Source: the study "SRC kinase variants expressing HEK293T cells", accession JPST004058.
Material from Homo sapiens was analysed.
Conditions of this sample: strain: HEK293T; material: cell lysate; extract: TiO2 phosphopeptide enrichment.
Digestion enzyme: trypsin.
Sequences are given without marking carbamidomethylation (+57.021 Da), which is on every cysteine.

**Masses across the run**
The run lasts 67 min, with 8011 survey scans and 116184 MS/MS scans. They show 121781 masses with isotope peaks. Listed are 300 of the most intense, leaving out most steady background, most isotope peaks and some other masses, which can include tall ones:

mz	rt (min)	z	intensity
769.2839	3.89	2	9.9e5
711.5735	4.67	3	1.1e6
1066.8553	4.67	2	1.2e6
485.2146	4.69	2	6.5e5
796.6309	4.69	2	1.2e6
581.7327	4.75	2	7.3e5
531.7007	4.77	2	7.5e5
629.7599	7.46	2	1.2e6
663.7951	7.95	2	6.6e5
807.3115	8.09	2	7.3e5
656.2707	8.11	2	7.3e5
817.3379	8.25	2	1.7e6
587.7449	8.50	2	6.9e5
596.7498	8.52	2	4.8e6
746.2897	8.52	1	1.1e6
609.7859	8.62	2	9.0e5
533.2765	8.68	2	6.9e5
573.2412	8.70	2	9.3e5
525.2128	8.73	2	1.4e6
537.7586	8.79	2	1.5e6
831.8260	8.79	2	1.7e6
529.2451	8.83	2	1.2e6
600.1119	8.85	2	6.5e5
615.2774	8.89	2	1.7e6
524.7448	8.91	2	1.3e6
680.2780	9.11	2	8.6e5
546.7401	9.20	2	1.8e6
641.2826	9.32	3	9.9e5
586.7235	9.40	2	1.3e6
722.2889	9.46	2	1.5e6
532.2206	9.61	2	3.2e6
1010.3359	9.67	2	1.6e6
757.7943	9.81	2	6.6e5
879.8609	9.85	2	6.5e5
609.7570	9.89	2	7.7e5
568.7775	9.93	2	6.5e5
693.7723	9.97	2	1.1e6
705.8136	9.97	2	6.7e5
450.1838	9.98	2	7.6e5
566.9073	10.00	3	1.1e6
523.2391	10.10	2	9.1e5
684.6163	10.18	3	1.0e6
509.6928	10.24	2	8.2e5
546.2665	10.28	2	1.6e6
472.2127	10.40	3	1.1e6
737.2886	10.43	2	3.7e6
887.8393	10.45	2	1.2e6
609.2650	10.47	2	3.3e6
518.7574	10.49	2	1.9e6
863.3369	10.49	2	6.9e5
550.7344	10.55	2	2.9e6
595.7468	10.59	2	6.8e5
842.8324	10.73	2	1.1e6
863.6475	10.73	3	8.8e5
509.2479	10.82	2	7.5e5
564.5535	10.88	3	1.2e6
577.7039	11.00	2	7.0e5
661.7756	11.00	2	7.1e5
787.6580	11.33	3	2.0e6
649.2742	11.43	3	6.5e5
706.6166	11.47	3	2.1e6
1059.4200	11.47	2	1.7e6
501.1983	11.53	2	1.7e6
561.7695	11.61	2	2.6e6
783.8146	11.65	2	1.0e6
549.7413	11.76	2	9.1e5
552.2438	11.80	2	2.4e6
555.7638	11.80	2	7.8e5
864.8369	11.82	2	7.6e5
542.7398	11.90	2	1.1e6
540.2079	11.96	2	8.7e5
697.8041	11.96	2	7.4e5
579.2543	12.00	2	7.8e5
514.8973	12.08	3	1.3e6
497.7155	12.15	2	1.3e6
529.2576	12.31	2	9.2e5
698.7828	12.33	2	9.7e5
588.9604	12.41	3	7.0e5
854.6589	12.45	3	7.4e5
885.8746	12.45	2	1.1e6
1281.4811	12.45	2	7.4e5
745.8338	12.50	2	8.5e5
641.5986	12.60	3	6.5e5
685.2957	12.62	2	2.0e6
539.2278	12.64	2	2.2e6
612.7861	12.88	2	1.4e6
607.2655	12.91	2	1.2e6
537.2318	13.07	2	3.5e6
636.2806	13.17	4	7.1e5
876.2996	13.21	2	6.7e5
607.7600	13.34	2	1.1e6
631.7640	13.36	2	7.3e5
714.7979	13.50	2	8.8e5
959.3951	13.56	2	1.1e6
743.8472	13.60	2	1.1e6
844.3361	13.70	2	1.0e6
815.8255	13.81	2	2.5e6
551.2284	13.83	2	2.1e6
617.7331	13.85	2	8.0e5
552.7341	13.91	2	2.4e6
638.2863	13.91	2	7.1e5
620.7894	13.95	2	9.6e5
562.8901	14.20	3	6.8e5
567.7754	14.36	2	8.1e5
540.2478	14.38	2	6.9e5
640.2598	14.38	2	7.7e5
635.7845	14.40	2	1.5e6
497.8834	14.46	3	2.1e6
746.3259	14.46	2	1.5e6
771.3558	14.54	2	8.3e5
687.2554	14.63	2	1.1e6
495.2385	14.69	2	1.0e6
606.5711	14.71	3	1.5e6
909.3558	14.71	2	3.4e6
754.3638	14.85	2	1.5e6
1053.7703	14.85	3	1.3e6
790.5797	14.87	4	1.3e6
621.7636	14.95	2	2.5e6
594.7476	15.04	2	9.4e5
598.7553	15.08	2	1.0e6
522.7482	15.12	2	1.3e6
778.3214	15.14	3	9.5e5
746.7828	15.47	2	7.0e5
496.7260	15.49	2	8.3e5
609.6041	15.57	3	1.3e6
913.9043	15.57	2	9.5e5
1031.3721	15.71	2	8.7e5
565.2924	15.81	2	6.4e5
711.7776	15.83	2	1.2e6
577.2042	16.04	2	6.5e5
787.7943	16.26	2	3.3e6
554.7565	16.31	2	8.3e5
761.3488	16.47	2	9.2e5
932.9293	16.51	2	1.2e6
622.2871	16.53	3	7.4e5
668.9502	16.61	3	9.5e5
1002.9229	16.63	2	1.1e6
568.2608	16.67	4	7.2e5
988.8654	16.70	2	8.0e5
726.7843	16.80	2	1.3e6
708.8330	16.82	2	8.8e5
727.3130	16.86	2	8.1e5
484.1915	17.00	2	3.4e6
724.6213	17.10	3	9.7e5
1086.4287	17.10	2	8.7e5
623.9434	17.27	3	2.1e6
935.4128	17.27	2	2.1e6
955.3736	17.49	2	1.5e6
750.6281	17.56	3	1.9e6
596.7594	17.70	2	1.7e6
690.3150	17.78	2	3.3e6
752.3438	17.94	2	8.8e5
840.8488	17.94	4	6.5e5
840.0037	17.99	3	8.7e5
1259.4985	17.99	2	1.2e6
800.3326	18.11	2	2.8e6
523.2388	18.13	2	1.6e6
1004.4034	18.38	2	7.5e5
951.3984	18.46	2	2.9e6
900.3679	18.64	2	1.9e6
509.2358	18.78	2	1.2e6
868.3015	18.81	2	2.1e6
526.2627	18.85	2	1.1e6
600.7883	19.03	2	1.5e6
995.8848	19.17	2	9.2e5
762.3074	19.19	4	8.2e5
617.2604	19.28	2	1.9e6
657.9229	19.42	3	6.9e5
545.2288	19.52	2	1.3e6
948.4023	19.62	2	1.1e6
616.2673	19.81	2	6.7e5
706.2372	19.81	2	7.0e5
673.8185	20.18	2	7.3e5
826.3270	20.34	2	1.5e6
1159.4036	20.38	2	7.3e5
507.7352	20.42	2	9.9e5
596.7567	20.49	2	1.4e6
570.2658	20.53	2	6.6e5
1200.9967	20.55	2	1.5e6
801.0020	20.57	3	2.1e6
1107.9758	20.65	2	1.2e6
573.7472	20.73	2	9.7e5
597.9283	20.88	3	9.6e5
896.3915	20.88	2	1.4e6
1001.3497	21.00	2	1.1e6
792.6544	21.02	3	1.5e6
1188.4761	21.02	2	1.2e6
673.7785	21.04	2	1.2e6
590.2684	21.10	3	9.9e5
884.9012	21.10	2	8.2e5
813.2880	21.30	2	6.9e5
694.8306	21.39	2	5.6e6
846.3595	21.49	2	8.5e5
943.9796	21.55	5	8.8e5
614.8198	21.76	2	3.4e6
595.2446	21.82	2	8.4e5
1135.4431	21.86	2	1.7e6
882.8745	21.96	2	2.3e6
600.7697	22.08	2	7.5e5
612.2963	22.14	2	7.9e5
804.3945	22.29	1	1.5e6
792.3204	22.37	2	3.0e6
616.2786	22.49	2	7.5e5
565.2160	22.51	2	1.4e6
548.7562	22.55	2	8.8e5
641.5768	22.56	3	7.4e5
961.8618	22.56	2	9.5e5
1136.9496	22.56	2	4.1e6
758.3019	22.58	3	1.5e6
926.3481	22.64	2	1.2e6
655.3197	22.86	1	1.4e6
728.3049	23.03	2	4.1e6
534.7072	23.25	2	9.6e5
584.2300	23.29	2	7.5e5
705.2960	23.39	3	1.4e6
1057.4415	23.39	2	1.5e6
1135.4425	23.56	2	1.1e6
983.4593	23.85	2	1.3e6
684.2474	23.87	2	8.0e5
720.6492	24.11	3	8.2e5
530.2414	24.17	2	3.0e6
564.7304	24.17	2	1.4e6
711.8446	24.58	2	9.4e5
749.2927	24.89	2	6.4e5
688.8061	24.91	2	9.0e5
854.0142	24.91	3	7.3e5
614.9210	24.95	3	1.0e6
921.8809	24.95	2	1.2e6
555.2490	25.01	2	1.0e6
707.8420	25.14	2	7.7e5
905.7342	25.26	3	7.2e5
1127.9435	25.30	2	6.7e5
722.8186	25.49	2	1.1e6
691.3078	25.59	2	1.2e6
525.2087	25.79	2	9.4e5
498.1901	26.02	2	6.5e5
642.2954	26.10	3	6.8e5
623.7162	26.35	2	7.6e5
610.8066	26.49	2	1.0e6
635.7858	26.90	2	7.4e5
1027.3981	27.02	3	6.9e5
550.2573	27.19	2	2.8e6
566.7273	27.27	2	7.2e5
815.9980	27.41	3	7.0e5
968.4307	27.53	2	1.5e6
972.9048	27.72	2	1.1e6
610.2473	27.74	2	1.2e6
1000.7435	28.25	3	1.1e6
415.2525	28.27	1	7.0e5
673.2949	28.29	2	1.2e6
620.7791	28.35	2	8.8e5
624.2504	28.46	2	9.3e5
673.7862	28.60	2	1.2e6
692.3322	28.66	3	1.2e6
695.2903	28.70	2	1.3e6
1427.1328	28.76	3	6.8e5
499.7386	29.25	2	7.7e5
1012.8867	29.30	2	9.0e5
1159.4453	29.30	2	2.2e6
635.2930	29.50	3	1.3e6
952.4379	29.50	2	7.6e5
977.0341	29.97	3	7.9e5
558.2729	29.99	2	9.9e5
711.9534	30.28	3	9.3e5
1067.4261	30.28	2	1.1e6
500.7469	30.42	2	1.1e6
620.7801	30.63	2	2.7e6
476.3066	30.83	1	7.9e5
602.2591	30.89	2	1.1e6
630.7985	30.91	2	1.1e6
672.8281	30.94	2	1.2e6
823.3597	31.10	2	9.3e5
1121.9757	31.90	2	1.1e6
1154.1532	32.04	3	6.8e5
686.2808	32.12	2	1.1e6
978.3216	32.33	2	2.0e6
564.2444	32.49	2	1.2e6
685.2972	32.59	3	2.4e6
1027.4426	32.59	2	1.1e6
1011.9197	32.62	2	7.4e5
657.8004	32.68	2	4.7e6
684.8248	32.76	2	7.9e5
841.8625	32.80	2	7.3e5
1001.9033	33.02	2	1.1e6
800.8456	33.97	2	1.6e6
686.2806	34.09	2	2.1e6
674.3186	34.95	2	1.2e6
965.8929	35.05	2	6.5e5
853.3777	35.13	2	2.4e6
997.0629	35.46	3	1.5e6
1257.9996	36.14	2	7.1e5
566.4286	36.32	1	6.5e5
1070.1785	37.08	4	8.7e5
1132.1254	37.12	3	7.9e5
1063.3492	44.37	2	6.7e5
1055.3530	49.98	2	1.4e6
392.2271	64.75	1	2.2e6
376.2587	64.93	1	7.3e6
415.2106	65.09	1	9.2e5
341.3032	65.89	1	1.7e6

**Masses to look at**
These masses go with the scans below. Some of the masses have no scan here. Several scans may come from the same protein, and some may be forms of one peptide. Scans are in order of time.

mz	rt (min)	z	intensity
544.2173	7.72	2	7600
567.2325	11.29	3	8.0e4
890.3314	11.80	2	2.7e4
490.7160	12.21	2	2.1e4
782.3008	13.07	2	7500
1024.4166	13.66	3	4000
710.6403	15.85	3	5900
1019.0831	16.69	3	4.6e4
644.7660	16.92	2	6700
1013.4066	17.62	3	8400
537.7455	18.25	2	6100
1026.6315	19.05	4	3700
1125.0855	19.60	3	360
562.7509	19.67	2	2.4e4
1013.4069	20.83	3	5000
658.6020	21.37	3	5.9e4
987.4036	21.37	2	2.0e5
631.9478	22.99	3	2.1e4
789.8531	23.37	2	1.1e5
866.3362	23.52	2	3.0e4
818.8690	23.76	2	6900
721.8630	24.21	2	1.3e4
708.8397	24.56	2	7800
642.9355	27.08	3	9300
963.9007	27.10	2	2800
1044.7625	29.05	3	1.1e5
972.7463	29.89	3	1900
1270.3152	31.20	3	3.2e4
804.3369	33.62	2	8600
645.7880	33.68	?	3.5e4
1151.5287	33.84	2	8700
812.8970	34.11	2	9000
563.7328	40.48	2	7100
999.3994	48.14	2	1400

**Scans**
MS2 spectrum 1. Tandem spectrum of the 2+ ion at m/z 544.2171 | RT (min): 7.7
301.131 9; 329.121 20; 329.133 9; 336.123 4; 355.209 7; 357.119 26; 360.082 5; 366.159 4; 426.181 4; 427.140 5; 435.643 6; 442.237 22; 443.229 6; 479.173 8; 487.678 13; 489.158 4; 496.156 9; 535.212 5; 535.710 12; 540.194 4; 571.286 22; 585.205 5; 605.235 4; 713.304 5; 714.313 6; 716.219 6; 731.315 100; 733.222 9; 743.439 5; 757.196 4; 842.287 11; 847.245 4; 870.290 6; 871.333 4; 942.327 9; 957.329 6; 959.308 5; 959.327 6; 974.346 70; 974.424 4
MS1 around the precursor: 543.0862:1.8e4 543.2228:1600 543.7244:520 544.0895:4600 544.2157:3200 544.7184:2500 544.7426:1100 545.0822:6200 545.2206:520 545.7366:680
Best candidate: LY[Phospho]CESHAK
Posterior probability: 99%
Next best: n/a
Protein: PDZ and LIM domain protein 4 (PDLIM4, P50479)
Peaks accounted for: a2 = 329.121; y3 = 355.209; b2 = 357.119; y6++ = 366.159; b6++ = 435.643; y4 = 442.237; y7++ = 487.678; a3 = 489.158; precursor-H2O++ = 535.212; precursor-NH3++ = 535.710; y5 = 571.286; y6-H2O = 713.304; y6 = 731.315; b5 = 733.222; a6 = 842.287; b6 = 870.290; y7-NH3 = 957.329; y7 = 974.346

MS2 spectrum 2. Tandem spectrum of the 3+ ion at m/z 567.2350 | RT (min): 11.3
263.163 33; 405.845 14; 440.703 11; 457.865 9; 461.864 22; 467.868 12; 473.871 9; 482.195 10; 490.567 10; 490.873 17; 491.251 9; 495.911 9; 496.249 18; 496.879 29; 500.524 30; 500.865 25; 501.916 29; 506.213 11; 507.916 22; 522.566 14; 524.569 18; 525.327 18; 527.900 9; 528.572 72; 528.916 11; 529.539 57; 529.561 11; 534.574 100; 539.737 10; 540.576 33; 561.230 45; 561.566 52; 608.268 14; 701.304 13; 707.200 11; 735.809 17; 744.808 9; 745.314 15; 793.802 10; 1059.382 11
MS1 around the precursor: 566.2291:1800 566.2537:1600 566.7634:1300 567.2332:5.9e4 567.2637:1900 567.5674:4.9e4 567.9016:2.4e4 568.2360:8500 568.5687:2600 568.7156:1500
Best candidate: LSGEHS[Phospho]ESST[Phospho]PRPR
Posterior probability: 55%
Next best: LSGEHS[Phospho]ES[Phospho]STPRPR 15%; LSGEHS[Phospho]ESS[Phospho]TPRPR 10%
The site of the modification is ambiguous.
Protein: Pogo transposable element with ZNF domain (POGZ, Q7Z3K3), if the peptide is right
Peaks accounted for (first sequence): y4++ = 263.163; y7++ = 440.703; y12+++ = 500.524; y4 = 525.327; y13+++ = 529.539; precursor-H3PO4+++ = 534.574; y9-H3PO4++ = 539.737; precursor-H2O+++ = 561.230; precursor-NH3+++ = 561.566; y10-H3PO4++ = 608.268; y12-H3PO4++ = 701.304; y13-H3PO4++ = 744.808; y13-H3PO4++ isotope = 745.314; y13++ = 793.802

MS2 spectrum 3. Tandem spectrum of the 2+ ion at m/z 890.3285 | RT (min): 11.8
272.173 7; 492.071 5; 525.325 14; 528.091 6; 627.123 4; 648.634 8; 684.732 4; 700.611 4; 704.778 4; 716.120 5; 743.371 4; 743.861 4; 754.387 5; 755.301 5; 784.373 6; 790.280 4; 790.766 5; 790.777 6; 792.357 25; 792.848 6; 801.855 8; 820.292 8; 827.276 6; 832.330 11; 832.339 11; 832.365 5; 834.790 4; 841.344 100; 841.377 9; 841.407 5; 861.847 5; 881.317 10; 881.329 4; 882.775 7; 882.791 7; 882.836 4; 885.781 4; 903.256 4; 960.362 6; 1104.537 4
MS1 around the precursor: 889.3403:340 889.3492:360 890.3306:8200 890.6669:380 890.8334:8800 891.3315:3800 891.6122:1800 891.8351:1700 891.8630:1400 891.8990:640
Best candidate: unknown

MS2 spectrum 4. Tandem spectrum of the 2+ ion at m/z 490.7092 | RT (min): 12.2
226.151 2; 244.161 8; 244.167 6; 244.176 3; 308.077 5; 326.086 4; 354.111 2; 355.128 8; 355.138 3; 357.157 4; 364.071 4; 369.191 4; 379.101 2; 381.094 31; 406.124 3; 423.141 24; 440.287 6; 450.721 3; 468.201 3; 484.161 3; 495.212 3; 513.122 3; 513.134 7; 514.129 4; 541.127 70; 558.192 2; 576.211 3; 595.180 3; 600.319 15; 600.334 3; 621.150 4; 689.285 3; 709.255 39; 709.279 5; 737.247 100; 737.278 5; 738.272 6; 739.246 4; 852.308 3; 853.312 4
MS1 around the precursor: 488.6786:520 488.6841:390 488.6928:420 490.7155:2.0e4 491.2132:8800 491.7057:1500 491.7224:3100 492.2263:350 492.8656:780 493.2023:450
Best candidate: Y[Phospho]HCPVPK
Posterior probability: 99%
Next best: n/a
Protein: Double-stranded RNA-binding protein Staufen homolog 2 (STAU2, Q9NUL3)
Peaks accounted for: y2 = 244.167; internal-CPV = 357.157; y6++ = 369.191; b2 = 381.094; y4 = 440.287; a3 = 513.134; b3 = 541.127; y5 = 600.319; a5 = 709.255; b5 = 737.247

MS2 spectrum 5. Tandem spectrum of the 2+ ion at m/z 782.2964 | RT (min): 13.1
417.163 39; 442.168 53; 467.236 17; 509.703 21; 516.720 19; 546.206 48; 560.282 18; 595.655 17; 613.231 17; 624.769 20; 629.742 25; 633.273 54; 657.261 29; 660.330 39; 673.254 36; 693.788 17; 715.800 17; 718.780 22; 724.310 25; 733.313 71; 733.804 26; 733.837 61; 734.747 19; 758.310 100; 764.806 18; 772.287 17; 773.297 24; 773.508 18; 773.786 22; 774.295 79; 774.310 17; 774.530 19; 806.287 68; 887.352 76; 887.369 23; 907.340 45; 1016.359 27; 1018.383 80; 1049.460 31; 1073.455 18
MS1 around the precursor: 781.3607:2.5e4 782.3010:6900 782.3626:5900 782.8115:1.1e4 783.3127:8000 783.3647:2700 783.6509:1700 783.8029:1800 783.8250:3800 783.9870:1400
Best candidate: AESEEMETSQAGS[Phospho]K
Posterior probability: 90%
Next best: AESEEMETS[Phospho]QAGSK 10%
The site of the modification is ambiguous.
Protein: Heat shock 70 kDa protein 4 (HSPA4, P34932)
Peaks accounted for (first sequence): b4 = 417.163; y4 = 442.168; y9++ = 509.703; b5 = 546.206; y11-H2O++ = 629.742; y12-H3PO4++ = 633.273; y6 = 657.261; y7-H3PO4 = 660.330; y12-H2O++ = 673.254; precursor-H3PO4++ = 733.313; y7 = 758.310; precursor-H2O++ = 773.297; precursor-NH3++ = 773.786; b7 = 806.287; y8 = 887.352; b8 = 907.340; y9 = 1018.383; y10-H3PO4 = 1049.460

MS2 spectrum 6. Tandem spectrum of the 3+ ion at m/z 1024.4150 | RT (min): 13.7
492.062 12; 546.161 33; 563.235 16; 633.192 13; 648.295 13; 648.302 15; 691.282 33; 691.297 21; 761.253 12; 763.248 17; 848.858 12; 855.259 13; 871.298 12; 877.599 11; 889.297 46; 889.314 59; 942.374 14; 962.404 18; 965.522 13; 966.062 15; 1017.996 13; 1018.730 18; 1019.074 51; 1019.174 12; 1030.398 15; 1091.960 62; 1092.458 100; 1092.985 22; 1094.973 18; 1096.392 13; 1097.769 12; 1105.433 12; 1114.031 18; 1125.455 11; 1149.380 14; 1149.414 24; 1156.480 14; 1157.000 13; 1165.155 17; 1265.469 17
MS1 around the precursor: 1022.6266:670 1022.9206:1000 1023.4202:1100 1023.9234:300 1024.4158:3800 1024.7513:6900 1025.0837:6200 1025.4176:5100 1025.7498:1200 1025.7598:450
Best candidate: QSSY[Phospho]SQQPYNNQGQQQNM[Oxidation]ESSGSQGGR
Posterior probability: 90%
Next best: n/a
Protein: TATA-binding protein-associated factor 2N (TAF15, Q92804)
Peaks accounted for: b4 = 546.161; y11++ = 563.235; b5 = 633.192; y7 = 648.302; y13++ = 691.297; b6 = 761.253; b7-H2O = 871.298; b7 = 889.314; precursor-NH3+++ = 1018.730; y20++ = 1091.960; y20++ isotope = 1092.458; y11 = 1125.455; b9 = 1149.414

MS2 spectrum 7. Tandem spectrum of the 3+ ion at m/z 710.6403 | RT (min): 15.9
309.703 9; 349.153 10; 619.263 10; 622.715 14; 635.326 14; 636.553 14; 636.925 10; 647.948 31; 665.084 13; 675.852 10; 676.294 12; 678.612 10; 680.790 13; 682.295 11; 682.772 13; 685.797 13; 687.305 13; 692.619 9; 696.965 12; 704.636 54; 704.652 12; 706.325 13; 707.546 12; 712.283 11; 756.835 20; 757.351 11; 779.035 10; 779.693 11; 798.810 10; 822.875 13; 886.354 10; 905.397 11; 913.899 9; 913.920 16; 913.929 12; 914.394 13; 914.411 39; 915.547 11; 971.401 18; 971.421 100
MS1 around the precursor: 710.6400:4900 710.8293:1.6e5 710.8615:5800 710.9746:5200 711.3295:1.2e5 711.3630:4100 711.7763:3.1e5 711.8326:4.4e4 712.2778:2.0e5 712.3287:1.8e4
Best candidate: STDGQEPHSVVY[Phospho]DTSN[Deamidated]GKK
Posterior probability: 35%
Next best: n/a
Protein: Cordon-bleu protein-like 1 (COBLL1, Q53SF7), if the peptide is right
Peaks accounted for: y6 = 635.326; precursor-H2O+++ = 704.636; y13++ = 756.835; b14++ = 798.810; y16-NH3++ = 905.397; y16++ = 913.899; y16++ isotope = 914.394; y17++ = 971.421

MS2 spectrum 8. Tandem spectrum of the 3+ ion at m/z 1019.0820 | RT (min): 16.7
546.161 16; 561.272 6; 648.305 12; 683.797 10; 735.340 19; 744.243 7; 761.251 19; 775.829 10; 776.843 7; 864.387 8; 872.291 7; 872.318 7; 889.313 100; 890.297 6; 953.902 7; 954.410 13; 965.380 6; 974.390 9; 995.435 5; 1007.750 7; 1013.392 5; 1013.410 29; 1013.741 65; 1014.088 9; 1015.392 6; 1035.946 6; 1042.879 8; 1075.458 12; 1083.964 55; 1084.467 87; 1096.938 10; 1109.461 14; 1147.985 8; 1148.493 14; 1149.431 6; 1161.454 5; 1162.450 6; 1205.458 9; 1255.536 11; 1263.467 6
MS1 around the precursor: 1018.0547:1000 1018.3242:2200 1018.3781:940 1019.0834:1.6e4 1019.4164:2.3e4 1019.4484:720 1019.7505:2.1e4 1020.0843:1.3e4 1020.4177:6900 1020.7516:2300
Against scan 6, the neutral mass is about 16.00 Da lighter. Shared peaks include scan 6's b4, b6, b7, b9 and y7. Moved by the same mass, divided by the ion's charge: scan 6's y11 to 1109.461, y20++ to 1083.964.
Best candidate: QSSY[Phospho]SQQPYNNQGQQQNMESSGSQGGR
Posterior probability: 90%
Next best: n/a
Protein: TATA-binding protein-associated factor 2N (TAF15, Q92804)
Peaks accounted for: b4 = 546.161; y6 = 561.272; y7 = 648.305; y8 = 735.340; b6 = 761.251; y15++ = 775.829; y9 = 864.387; b7-NH3 = 872.291; b7 = 889.313; y18++ = 953.902; y18++ isotope = 954.410; y10 = 995.435; precursor-NH3+++ = 1013.410; precursor-NH3+++ isotope = 1013.741; y20-NH3++ = 1075.458; y20++ = 1083.964; y20++ isotope = 1084.467; y11 = 1109.461; y21++ = 1147.985; y21++ isotope = 1148.493; b9 = 1149.431; y23++ = 1255.536; b10 = 1263.467

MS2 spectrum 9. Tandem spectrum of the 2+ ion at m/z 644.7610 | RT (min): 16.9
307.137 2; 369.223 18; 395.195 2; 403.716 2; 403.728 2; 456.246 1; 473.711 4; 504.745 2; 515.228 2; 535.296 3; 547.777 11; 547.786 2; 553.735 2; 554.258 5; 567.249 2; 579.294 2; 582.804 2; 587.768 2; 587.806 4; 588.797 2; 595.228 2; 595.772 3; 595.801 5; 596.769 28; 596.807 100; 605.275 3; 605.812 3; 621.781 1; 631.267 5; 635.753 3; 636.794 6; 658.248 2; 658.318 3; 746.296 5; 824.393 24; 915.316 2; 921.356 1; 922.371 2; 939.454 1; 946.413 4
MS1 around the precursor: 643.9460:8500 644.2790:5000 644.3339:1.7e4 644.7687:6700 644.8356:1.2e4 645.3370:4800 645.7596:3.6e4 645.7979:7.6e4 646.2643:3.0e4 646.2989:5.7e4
Best candidate: VY[Phospho]SIDY[Phospho]GRR
Posterior probability: 90%
Next best: n/a
Protein: Nuclear valosin-containing protein-like (NVL, O15381)
Peaks accounted for: y7++ = 473.711; y8++ = 595.228; precursor-H3PO4++ = 595.772; y4 = 631.267; precursor-H2O++ = 635.753; b5 = 658.248; y5 = 746.296; y7 = 946.413

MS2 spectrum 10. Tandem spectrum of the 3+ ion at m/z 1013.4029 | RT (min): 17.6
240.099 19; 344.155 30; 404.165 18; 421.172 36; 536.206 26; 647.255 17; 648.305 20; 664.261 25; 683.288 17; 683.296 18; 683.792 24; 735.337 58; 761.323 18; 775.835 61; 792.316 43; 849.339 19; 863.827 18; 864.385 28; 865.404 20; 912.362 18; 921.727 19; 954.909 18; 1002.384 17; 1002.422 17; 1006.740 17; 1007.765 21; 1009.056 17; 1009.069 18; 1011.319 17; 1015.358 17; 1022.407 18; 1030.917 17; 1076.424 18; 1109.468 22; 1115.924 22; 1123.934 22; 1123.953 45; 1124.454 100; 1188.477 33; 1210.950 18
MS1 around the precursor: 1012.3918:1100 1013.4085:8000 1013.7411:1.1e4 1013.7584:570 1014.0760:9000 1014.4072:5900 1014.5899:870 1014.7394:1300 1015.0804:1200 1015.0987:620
Relative to scan 8, this peptide measures about 17.04 Da lighter. Recurring here: scan 8's y7, y8, y9, y11 and y15++.
Best candidate: [Gln->pyro-Glu]-QSSYSQQPY[Phospho]NNQGQQQNMESSGSQGGR
Posterior probability: 90%
Next best: n/a
Protein: TATA-binding protein-associated factor 2N (TAF15, Q92804)
Peaks accounted for: internal-SQQ = 344.155; b5 = 536.206; y7 = 648.305; b6 = 664.261; y13++ = 683.296; y13++ isotope = 683.792; y8 = 735.337; y15++ = 775.835; b7 = 792.316; y9 = 864.385; y11 = 1109.468; y20++ = 1123.953; y20++ isotope = 1124.454

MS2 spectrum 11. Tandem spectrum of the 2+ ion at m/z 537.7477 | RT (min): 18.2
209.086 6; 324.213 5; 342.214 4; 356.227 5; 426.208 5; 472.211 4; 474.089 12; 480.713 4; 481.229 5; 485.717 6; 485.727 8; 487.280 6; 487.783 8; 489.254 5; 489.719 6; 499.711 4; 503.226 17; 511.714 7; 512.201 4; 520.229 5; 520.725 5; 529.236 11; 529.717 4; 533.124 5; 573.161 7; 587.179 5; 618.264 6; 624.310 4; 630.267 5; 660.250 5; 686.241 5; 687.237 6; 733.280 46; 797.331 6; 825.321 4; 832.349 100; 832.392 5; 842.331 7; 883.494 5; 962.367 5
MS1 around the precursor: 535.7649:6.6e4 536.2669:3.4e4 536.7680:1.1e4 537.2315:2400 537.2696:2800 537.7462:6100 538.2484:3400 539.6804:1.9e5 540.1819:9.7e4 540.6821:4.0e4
Best candidate: NKVDDY[Phospho]IK
Posterior probability: 99%
Next best: n/a
Protein: NEDD8-conjugating enzyme UBE2F (UBE2F, Q969M7)
Peaks accounted for: b3 = 342.214; y7-NH3++ = 472.211; internal-DDY[Phospho] = 474.089; y3 = 503.226; precursor-NH3++ = 529.236; internal-VDDY[Phospho] = 573.161; internal-DDY[Phospho]I = 587.179; y5 = 733.280; y6 = 832.349

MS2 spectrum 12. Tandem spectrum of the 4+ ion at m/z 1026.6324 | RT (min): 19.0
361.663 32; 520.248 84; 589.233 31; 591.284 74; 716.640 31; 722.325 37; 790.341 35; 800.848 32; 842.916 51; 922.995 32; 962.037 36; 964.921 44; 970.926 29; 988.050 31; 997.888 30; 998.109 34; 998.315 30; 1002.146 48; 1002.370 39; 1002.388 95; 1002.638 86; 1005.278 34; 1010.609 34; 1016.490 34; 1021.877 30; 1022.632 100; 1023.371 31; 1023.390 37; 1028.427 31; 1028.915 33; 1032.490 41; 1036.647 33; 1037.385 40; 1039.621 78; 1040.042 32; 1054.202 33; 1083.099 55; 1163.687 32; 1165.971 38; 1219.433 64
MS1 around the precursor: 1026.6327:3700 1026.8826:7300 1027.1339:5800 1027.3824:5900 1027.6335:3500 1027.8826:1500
Best candidate: HNSDAHSTTSSASPAQS[Phospho]PCYSNQSDDGSDT[Phospho]EMASGSNR
Posterior probability: 10%
Next best: HNSDAHSTTSSASPAQS[Phospho]PCYSNQSDDGS[Phospho]DTEMASGSNR 10%; HNSDAHSTTSSASPAQS[Phospho]PCY[Phospho]SNQSDDGSDTEMASGSNR 5%
The site of the modification is ambiguous.
Protein: SIN3-HDAC complex-associated factor (SINHCAF, Q9NP50), if the peptide is right
Peaks accounted for (first sequence): y7++ = 361.663; y5 = 520.248; y6 = 591.284; y7 = 722.325; b16++ = 790.341; b19++ = 1002.388

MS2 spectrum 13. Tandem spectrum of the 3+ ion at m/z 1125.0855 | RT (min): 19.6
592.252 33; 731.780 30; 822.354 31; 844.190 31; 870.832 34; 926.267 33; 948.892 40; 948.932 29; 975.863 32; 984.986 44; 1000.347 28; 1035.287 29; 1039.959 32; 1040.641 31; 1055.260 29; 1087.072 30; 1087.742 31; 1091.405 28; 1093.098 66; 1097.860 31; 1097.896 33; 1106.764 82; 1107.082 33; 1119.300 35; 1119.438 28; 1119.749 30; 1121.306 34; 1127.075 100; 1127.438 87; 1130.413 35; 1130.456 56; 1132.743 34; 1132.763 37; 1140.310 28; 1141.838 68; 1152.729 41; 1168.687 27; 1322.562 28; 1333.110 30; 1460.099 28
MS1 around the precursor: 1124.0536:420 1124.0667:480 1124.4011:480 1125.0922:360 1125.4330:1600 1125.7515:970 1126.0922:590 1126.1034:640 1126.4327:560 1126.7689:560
Best candidate: unassigned

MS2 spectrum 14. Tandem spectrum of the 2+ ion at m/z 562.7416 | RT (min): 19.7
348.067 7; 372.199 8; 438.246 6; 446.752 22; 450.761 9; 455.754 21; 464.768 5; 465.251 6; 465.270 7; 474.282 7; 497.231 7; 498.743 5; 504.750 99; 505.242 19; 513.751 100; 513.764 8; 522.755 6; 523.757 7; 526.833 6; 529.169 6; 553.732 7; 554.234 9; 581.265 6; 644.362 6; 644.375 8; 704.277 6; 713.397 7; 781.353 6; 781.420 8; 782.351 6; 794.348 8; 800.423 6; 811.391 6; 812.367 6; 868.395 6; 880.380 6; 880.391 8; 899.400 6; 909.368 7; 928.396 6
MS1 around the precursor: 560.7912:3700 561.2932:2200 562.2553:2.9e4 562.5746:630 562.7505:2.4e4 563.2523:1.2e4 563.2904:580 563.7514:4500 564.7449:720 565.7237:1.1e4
Best candidate: KS[Phospho]SSSS[Phospho]LLR
Posterior probability: 10%
Next best: KSS[Phospho]S[Phospho]SSLLR 10%; KS[Phospho]SS[Phospho]SSLLR 10%; KSS[Phospho]SSS[Phospho]LLR 10%
The site of the modification is ambiguous.
Protein: Transmembrane protein 237 (TMEM237, Q96Q45), if the peptide is right
Peaks accounted for (first sequence): precursor-H3PO4++ = 513.751; precursor-H2O++ = 553.732; precursor-NH3++ = 554.234; y6-H3PO4 = 644.375; y7-NH3 = 812.367

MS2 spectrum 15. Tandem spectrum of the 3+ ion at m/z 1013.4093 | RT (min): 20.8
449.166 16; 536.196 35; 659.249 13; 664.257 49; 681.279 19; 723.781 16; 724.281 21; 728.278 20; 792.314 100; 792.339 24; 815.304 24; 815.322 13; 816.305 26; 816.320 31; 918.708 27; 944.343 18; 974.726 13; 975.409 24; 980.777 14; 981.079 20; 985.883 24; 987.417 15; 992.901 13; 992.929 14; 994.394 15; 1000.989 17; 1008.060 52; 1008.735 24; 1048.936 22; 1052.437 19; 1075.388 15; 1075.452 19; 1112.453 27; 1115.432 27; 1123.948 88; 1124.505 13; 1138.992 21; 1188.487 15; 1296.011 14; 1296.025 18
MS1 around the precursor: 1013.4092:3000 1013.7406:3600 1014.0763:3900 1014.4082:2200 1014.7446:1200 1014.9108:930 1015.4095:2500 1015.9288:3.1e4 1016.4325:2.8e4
The same precursor as scan 10, but 3 min later. A modification may sit on another residue here, which would move the fragments between the two sites. The peaks in common include that scan's b5, b6, b7 and y20++.
Best candidate: [Gln->pyro-Glu]-QSSYSQQPYNNQGQQQNMESSGS[Phospho]QGGR
Posterior probability: 55%
Next best: [Gln->pyro-Glu]-QSSYSQQPYNNQGQQQNMESS[Phospho]GSQGGR 30%
The site of the modification is ambiguous.
Protein: TATA-binding protein-associated factor 2N (TAF15, Q92804)
Peaks accounted for (first sequence): b4 = 449.166; b5 = 536.196; y12++ = 659.249; b6 = 664.257; y7 = 728.278; b7 = 792.314; y8 = 815.304; y9 = 944.343; b9 = 1052.437; y10 = 1075.388; y20-NH3++ = 1115.432; y20++ = 1123.948; y21-H3PO4++ = 1138.992

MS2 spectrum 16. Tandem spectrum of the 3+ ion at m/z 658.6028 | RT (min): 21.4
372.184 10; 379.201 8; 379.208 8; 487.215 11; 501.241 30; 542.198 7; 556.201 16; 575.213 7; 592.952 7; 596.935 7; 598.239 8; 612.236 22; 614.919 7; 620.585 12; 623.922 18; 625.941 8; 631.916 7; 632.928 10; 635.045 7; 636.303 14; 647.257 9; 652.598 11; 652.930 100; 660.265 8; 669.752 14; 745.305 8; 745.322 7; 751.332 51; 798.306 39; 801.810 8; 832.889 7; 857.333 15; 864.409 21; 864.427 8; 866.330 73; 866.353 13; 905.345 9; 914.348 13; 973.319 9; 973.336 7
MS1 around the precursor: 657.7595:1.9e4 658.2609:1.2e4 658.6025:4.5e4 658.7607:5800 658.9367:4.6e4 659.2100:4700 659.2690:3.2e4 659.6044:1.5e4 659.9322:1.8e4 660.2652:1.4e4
Best candidate: NKEDQY[Phospho]DHLDAADMTK
Posterior probability: 99%
Next best: n/a
Protein: Heat shock 70 kDa protein 4 (HSPA4, P34932)
Peaks accounted for: b3 = 372.184; y3 = 379.201; b4 = 487.215; y9++ = 501.241; b5-NH3 = 598.239; b9++ = 612.236; y15+++ = 620.585; precursor-H3PO4+++ = 625.941; y6 = 636.303; precursor-H2O+++ = 652.598; precursor-NH3+++ = 652.930; b10++ = 669.752; y7 = 751.332; b13++ = 798.306; y13++ = 801.810; y14-H2O++ = 857.333; y8 = 864.409; y14++ = 866.330; b15-H2O++ = 905.345; b15++ = 914.348; b7 = 973.336

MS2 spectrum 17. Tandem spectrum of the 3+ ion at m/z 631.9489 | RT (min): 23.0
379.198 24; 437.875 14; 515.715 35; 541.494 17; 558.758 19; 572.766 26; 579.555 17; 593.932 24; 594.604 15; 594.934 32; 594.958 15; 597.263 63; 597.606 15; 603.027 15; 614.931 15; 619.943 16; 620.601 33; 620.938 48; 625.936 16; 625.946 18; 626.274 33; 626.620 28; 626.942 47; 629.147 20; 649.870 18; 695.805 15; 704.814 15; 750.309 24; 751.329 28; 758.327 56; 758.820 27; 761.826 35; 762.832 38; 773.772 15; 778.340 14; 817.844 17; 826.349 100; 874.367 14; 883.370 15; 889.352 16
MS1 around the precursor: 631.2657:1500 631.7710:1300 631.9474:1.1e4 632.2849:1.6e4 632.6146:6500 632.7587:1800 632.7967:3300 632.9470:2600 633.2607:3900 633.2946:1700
Relative to scan 16, the neutral mass is about 79.96 Da lighter. The peaks in common include scan 16's y3 and y7. Shifted by that mass, divided by the ion's charge: that scan's b13++ to 758.327, b15++ to 874.367, y13++ to 761.826, y14++ to 826.349, y15+++ to 593.932.
Best candidate: NKEDQYDHLDAADMTK
Posterior probability: 90%
Next best: n/a
Protein: Heat shock 70 kDa protein 4 (HSPA4, P34932)
Peaks accounted for: y3 = 379.198; b8++ = 515.715; y10++ = 558.758; y15+++ = 593.932; b5-H2O = 597.263; precursor-H2O+++ = 625.946; precursor-NH3+++ = 626.274; y12-NH3++ = 695.805; y7 = 751.329; b13++ = 758.327; y13++ = 761.826; b6 = 778.340; y14-NH3++ = 817.844; y14++ = 826.349; b15++ = 874.367

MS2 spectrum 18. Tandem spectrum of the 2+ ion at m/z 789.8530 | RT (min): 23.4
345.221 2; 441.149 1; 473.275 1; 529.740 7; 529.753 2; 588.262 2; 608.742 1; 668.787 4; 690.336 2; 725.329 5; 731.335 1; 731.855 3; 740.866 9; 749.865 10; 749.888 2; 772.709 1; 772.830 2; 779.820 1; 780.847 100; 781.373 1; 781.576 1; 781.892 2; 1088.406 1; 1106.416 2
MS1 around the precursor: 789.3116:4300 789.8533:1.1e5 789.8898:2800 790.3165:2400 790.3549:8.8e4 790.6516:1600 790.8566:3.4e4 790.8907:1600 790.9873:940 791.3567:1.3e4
Best candidate: ELYDRY[Phospho]GEQGLR
Posterior probability: 85%
Next best: n/a
Protein: DnaJ homolog subfamily A member 2 (DNAJA2, O60884)
Peaks accounted for: y3 = 345.221; y4 = 473.275; y8++ = 529.740; b9-H2O++ = 608.742; y10++ = 668.787; y11++ = 725.329; precursor-H3PO4++ = 740.866; precursor-H2O++ = 780.847; b8-H2O = 1088.406; b8 = 1106.416

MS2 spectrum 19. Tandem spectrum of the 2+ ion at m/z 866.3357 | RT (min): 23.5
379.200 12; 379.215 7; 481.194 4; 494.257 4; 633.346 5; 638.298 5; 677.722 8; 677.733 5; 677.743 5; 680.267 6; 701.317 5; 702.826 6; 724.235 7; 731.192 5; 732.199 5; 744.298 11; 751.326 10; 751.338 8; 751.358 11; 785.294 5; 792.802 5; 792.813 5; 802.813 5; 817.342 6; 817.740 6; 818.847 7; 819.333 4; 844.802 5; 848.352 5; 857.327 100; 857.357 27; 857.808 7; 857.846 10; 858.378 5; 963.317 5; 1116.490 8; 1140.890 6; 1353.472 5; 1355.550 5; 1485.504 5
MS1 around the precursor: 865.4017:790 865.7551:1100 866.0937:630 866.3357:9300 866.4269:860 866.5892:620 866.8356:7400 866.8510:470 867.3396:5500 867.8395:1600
Compared with scan 16, the neutral mass is about 242.13 Da lighter. Recurring here: that scan's y3 and y7. Shifted by that mass: scan 16's b7 to 731.192 (b5 here).
Best candidate: EDQY[Phospho]DHLDAADMTK
Posterior probability: 90%
Next best: n/a
Protein: Heat shock 70 kDa protein 4 (HSPA4, P34932)
Peaks accounted for: y3 = 379.200; y11++ = 680.267; b5 = 731.192; y12++ = 744.298; y7 = 751.326; y13-H2O++ = 792.802; precursor-H3PO4++ = 817.342; precursor-H2O++ = 857.327; precursor-NH3++ = 857.808; b7-H2O = 963.317; y10 = 1116.490; b11 = 1353.472

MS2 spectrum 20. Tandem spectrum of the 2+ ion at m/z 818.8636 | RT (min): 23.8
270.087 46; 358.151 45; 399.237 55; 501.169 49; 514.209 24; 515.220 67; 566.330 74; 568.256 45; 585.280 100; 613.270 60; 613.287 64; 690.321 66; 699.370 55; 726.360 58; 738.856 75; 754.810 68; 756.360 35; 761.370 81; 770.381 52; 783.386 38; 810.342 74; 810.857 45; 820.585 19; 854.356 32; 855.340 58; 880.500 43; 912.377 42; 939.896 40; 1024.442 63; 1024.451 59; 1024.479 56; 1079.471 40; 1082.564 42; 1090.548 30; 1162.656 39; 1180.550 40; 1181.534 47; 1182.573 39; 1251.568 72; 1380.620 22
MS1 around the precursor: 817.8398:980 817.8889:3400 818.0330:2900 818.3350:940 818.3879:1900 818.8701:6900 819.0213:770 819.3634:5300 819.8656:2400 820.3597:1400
Best candidate: CPGAAGVLGPHTEY[Phospho]K
Posterior probability: 55%
Next best: CPGAAGVLGPHT[Phospho]EYK 40%
The site of the modification is ambiguous.
Protein: Thiamine-triphosphatase (THTPA, Q9BU02)
Peaks accounted for (first sequence): y3-H2O = 501.169; b6 = 514.209; a7 = 585.280; b7 = 613.270; y13++ = 690.321; b8 = 726.360; y14++ = 738.856; b9 = 783.386; precursor-NH3++ = 810.342; y6 = 854.356; y8 = 1024.451; y10 = 1180.550; y11 = 1251.568

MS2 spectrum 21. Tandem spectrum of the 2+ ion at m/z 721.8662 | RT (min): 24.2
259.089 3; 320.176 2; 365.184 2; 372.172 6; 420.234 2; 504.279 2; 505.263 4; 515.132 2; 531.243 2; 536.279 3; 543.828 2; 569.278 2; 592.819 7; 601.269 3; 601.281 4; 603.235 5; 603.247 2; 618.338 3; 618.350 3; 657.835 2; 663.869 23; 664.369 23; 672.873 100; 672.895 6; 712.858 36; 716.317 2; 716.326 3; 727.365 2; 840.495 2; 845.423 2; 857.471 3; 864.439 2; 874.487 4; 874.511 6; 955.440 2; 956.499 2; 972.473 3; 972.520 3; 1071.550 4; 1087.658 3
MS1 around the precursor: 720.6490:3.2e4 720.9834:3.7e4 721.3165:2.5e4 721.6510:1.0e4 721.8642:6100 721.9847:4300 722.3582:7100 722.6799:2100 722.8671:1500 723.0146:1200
Best candidate: EELVQKLS[Phospho]STTK
Posterior probability: 35%
Next best: EELVQKLSS[Phospho]TTK 30%; EELVQKLSSTT[Phospho]K 15%; EELVQKLSST[Phospho]TK 10%
The site of the modification is ambiguous.
Protein: RanBP2-like and GRIP domain-containing protein 4 (RGPD4, Q7Z3J3) (or a close relative)
Peaks accounted for (first sequence): b2 = 259.089; b3 = 372.172; y5-H3PO4 = 505.263; y9++ = 536.279; y10-H3PO4++ = 543.828; y10++ = 592.819; y5 = 603.235; y6-H3PO4 = 618.350; precursor-H3PO4++ = 672.873; precursor-H2O++ = 712.858; y6 = 716.326; b7 = 840.495; y8-H3PO4 = 874.511; y8-NH3 = 955.440; y8 = 972.473; y9 = 1071.550

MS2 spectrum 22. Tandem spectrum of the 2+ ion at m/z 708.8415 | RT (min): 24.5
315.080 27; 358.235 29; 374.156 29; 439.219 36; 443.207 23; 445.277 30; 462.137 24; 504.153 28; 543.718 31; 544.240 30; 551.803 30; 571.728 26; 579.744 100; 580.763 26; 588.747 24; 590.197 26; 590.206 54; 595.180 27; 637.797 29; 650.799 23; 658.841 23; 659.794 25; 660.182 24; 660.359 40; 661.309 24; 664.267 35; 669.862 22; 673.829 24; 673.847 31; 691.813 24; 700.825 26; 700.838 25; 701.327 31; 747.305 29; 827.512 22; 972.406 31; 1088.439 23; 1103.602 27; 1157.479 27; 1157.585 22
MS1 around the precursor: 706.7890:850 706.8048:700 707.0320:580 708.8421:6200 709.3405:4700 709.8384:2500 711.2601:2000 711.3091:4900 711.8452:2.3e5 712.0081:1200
Best candidate: AY[Phospho]FQRPENALK
Posterior probability: 95%
Next best: n/a
Protein: Eukaryotic translation initiation factor 3 subunit A (EIF3A, Q14152)
Peaks accounted for: b2 = 315.080; y4 = 445.277; b3 = 462.137; b8++ = 543.718; y9++ = 551.803; b4 = 590.197; b7 = 972.406; b9 = 1157.479

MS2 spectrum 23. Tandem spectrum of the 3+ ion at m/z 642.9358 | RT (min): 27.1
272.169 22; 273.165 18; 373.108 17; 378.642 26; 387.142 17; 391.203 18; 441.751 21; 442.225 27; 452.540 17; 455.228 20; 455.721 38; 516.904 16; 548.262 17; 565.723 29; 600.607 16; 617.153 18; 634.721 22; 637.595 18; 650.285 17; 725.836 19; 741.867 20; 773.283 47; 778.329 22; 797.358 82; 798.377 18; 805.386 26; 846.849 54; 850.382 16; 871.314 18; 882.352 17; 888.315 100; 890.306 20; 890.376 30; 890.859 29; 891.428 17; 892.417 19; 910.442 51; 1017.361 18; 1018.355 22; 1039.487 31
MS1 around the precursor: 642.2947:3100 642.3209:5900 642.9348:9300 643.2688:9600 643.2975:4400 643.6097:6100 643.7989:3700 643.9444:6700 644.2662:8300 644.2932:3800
Best candidate: FSYRENLEDEY[Phospho]EPR
Posterior probability: 99%
Next best: n/a
Protein: DNA primase large subunit (PRIM2, P49643)
Peaks accounted for: y2 = 272.169; y5++ = 387.142; b7++ = 455.721; y8++ = 565.723; internal-EDEY[Phospho] = 617.153; y5 = 773.283; b6 = 797.358; y12++ = 846.849; y6 = 888.315; y13++ = 890.376; b7-H2O = 892.417; b7 = 910.442; y7 = 1017.361; b8 = 1039.487

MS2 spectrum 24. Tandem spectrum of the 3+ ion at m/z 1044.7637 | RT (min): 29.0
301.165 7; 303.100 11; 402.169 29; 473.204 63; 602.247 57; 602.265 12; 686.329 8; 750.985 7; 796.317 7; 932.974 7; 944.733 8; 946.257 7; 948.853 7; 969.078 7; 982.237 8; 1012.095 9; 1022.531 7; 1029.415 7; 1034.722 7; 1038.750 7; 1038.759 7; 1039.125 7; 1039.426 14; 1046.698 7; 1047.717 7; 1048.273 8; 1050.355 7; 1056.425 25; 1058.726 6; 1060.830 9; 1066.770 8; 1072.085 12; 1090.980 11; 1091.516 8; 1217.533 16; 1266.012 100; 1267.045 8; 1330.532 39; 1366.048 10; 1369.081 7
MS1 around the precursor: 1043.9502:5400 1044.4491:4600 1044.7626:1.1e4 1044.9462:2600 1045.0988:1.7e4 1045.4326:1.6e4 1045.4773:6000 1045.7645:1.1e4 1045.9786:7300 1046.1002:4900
Best candidate: [Acetyl]-MEVAEPSS[Phospho]PTEEEEEEEEHSAEPRPR
Posterior probability: 30%
Next best: [Acetyl]-MEVAEPSSPTEEEEEEEEHS[Phospho]AEPRPR 15%; [Acetyl]-MEVAEPS[Phospho]SPTEEEEEEEEHSAEPRPR 5%
The site of the modification is ambiguous.
Protein: BRISC and BRCA1-A complex member 1 (BABAM1, Q9NWV8), if the peptide is right
Peaks accounted for (first sequence): b2 = 303.100; b3 = 402.169; b4 = 473.204; b5 = 602.247; precursor-H3PO4+++ = 1012.095; precursor-H2O+++ = 1038.759; y21++ = 1266.012; y22++ = 1330.532; y23++ = 1366.048

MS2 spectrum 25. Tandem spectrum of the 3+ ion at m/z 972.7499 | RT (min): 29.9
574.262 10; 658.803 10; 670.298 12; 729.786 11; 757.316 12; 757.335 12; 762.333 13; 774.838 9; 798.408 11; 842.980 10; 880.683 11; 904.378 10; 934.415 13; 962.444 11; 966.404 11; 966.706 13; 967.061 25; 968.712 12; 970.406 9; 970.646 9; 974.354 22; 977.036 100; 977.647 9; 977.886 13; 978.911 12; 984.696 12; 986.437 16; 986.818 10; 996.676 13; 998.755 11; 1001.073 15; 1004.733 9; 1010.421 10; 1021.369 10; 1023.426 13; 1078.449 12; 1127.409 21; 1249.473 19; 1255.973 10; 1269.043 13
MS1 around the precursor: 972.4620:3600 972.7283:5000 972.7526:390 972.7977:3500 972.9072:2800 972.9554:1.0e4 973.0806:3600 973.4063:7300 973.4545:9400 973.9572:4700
Best candidate: SQSSEGVSSLSSS[Phospho]PSNSLETQSQSLS[Phospho]R
Posterior probability: 15%
Next best: SQSSEGVSSLSSS[Phospho]PSNSLETQSQS[Phospho]LSR 10%
The site of the modification is ambiguous.
Protein: Ubiquitin conjugation factor E4 B (UBE4B, O95155), if the peptide is right
Peaks accounted for (first sequence): y5 = 670.298; y6 = 757.316; b8 = 762.333; b10 = 962.444; precursor-NH3+++ = 967.061; y17++ = 977.886; y8 = 986.437

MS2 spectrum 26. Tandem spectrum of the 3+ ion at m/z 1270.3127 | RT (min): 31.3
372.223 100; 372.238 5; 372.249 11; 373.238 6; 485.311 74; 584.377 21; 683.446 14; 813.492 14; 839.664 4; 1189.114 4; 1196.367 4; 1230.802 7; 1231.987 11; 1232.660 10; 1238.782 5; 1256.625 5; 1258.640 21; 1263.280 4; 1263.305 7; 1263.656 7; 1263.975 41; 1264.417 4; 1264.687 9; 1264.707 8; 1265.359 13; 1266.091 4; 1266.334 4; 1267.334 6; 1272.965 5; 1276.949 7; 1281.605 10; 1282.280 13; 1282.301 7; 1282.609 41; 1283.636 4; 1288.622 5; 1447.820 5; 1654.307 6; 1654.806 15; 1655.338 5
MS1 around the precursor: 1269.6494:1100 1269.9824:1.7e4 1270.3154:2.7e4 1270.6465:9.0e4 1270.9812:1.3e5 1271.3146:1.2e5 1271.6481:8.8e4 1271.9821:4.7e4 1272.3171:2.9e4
Best candidate: no confident match

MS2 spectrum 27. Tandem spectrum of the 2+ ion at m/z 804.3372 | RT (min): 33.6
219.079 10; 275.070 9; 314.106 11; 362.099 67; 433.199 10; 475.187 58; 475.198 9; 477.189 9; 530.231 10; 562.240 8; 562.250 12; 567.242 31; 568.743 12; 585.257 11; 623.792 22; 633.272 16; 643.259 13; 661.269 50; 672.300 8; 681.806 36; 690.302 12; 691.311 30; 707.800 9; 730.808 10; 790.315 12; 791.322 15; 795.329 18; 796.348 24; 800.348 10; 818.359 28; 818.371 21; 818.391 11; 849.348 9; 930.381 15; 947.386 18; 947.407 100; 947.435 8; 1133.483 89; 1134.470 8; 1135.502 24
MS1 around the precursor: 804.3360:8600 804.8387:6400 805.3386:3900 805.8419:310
Best candidate: DMDLWEQQEEER
Posterior probability: 99%
Next best: n/a
Protein: Eukaryotic translation initiation factor 3 subunit A (EIF3A, Q14152)
Peaks accounted for: a2 = 219.079; b3 = 362.099; y3 = 433.199; b4 = 475.187; y4 = 562.250; y8++ = 567.242; y9++ = 623.792; a5 = 633.272; b5-H2O = 643.259; b5 = 661.269; y5-H2O = 672.300; y5 = 690.302; b6 = 790.315; precursor-H2O++ = 795.329; y6-H2O = 800.348; y6 = 818.359; y7-NH3 = 930.381; y7 = 947.407; y8 = 1133.483

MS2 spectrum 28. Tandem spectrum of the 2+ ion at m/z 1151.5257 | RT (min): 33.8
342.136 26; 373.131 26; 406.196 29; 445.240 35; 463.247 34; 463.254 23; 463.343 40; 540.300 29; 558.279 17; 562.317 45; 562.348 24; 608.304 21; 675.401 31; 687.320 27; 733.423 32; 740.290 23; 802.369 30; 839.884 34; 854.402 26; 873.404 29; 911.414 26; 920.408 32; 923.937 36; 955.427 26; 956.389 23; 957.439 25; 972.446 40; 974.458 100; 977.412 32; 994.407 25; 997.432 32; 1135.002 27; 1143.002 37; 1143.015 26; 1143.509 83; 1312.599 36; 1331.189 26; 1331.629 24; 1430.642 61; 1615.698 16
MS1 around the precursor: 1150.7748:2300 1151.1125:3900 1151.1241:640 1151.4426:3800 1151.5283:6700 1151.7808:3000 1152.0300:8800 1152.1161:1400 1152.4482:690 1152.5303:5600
Best candidate: EETVVENATPDY[Phospho]AAGLVSTQK
Posterior probability: 90%
Next best: n/a
Protein: Negative elongation factor A (NELFA, Q9H3P2)
Peaks accounted for: b3-H2O = 342.136; y4-H2O = 445.240; y4 = 463.254; b5 = 558.279; y5 = 562.317; y6 = 675.401; b6 = 687.320; b8-H2O = 854.402; b9-H2O = 955.427; precursor-NH3++ = 1143.015; y12-NH3 = 1312.599; y13 = 1430.642

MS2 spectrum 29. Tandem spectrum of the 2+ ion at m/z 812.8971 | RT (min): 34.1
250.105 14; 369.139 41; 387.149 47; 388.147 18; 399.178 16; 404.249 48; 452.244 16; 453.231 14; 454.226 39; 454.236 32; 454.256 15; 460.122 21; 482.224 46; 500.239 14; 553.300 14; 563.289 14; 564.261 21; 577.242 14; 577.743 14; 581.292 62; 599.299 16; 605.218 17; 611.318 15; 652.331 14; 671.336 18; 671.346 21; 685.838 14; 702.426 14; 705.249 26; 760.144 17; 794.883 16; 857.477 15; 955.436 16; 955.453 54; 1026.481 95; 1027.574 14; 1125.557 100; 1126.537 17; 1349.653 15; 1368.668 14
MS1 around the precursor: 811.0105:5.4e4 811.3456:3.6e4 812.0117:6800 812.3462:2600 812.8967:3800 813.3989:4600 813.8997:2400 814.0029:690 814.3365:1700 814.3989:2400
Best candidate: EQEIVASS[Phospho]PSLSGLK
Posterior probability: 70%
Next best: EQEIVAS[Phospho]SPSLSGLK 15%; EQEIVASSPS[Phospho]LSGLK 5%
The site of the modification is ambiguous.
Protein: DNA primase large subunit (PRIM2, P49643)
Peaks accounted for (first sequence): b3-H2O = 369.139; b3 = 387.149; y4 = 404.249; b4-H2O = 482.224; b4 = 500.239; y11++ = 563.289; b5-H2O = 581.292; b5 = 599.299; y12-NH3++ = 611.318; b6-H2O = 652.331; y9-H3PO4 = 857.477; y9 = 955.453; y10 = 1026.481; y11-H3PO4 = 1027.574; y11 = 1125.557; y13-H2O = 1349.653

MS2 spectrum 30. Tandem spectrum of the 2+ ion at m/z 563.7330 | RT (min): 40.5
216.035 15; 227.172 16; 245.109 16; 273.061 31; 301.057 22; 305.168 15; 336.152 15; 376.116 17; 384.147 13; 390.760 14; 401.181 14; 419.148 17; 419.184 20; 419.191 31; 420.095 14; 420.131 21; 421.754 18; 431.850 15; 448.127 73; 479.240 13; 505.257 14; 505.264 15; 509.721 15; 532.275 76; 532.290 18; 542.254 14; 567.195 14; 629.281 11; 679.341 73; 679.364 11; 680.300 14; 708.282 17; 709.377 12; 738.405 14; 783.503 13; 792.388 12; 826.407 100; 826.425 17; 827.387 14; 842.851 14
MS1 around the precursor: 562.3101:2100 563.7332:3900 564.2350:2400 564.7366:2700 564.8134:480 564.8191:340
Best candidate: GY[Phospho]FFLDER
Posterior probability: 99%
Next best: n/a
Protein: PDZ and LIM domain protein 4 (PDLIM4, P50479)
Peaks accounted for: a2 = 273.061; b2 = 301.057; y3-H2O = 401.181; y3 = 419.191; a3 = 420.131; b3 = 448.127; y4 = 532.275; y5 = 679.341; b5 = 708.282; y6 = 826.407

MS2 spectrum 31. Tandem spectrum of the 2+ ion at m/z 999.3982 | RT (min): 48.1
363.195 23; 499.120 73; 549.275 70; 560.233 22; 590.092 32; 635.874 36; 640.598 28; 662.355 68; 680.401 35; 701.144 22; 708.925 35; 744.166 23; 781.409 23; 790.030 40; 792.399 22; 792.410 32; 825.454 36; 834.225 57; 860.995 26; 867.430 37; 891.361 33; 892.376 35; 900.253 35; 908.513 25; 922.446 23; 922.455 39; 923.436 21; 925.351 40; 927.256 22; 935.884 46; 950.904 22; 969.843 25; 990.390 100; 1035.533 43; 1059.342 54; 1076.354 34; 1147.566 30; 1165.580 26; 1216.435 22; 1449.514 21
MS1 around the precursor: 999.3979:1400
Best candidate: ESGY[Phospho]SDDEIMELWSTR
Posterior probability: 90%
Next best: n/a
Protein: Pogo transposable element with ZNF domain (POGZ, Q7Z3K3)
Peaks accounted for: y3 = 363.195; b4-H2O = 499.120; y4 = 549.275; y5 = 662.355; b7 = 834.225; y14++ = 891.361; y7 = 922.446; precursor-H2O++ = 990.390; y8 = 1035.533; b9 = 1076.354; y9-NH3 = 1147.566; b12 = 1449.514

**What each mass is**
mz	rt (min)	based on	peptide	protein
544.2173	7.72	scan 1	LY[Phospho]CESHAK	PDLIM4
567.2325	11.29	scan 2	LSGEHS[Phospho]ESST[Phospho]PRPR (uncertain)	POGZ, if the peptide is right
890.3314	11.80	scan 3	not assigned	-
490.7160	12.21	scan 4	Y[Phospho]HCPVPK	STAU2
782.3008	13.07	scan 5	AESEEMETSQAGS[Phospho]K (site uncertain)	HSPA4
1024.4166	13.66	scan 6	QSSY[Phospho]SQQPYNNQGQQQNM[Oxidation]ESSGSQGGR	TAF15
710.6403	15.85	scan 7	STDGQEPHSVVY[Phospho]DTSN[Deamidated]GKK (only a guess)	COBLL1, if the peptide is right
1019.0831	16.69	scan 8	QSSY[Phospho]SQQPYNNQGQQQNMESSGSQGGR	TAF15
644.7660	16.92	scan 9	VY[Phospho]SIDY[Phospho]GRR	NVL
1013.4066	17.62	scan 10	[Gln->pyro-Glu]-QSSYSQQPY[Phospho]NNQGQQQNMESSGSQGGR	TAF15
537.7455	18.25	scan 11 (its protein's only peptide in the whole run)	NKVDDY[Phospho]IK	UBE2F (rests on one peptide)
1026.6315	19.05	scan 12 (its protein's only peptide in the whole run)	HNSDAHSTTSSASPAQS[Phospho]PCYSNQSDDGSDT[Phospho]EMASGSNR (only a guess)	SINHCAF, if the peptide is right (rests on one peptide)
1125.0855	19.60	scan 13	not assigned	-
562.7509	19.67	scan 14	KS[Phospho]SSSS[Phospho]LLR (only a guess)	TMEM237, if the peptide is right
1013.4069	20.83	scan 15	[Gln->pyro-Glu]-QSSYSQQPYNNQGQQQNMESSGS[Phospho]QGGR (site uncertain)	TAF15
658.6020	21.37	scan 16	NKEDQY[Phospho]DHLDAADMTK	HSPA4
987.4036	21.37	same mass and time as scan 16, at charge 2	NKEDQY[Phospho]DHLDAADMTK	HSPA4
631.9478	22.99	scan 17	NKEDQYDHLDAADMTK	HSPA4
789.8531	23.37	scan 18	ELYDRY[Phospho]GEQGLR	DNAJA2
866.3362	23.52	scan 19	EDQY[Phospho]DHLDAADMTK	HSPA4
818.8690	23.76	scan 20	CPGAAGVLGPHTEY[Phospho]K (site uncertain)	THTPA
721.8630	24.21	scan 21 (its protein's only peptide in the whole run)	EELVQKLS[Phospho]STTK (site uncertain)	RGPD4 (or a close relative) (rests on one peptide)
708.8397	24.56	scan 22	AY[Phospho]FQRPENALK	EIF3A
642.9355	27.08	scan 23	FSYRENLEDEY[Phospho]EPR	PRIM2
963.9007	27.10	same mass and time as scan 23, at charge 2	FSYRENLEDEY[Phospho]EPR	PRIM2
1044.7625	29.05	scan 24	[Acetyl]-MEVAEPSS[Phospho]PTEEEEEEEEHSAEPRPR (only a guess)	BABAM1, if the peptide is right
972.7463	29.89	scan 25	SQSSEGVSSLSSS[Phospho]PSNSLETQSQSLS[Phospho]R (only a guess)	UBE4B, if the peptide is right
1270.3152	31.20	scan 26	not assigned	-
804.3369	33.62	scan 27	DMDLWEQQEEER	EIF3A
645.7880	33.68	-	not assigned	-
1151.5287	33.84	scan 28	EETVVENATPDY[Phospho]AAGLVSTQK	NELFA
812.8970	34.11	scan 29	EQEIVASS[Phospho]PSLSGLK (site uncertain)	PRIM2
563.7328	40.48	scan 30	GY[Phospho]FFLDER	PDLIM4
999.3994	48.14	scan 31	ESGY[Phospho]SDDEIMELWSTR	POGZ

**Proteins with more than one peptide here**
- Scans 1 and 30: 2 peptides of PDZ and LIM domain protein 4 (PDLIM4, P50479). These scans cover residues 292-307 of its 330 residues.
- Scans 5, 16, 17 and 19: 3 peptides of Heat shock 70 kDa protein 4 (HSPA4, P34932). These scans cover residues 544-557 and 718-733 of its 840 residues.
- Scans 22 and 27: 2 peptides of Eukaryotic translation initiation factor 3 subunit A (EIF3A, Q14152). These scans cover residues 3-13 and 721-732 of its 1382 residues.
- Scans 23 and 29: 2 peptides of DNA primase large subunit (PRIM2, P49643). These scans cover residues 83-96 and 163-177 of its 509 residues.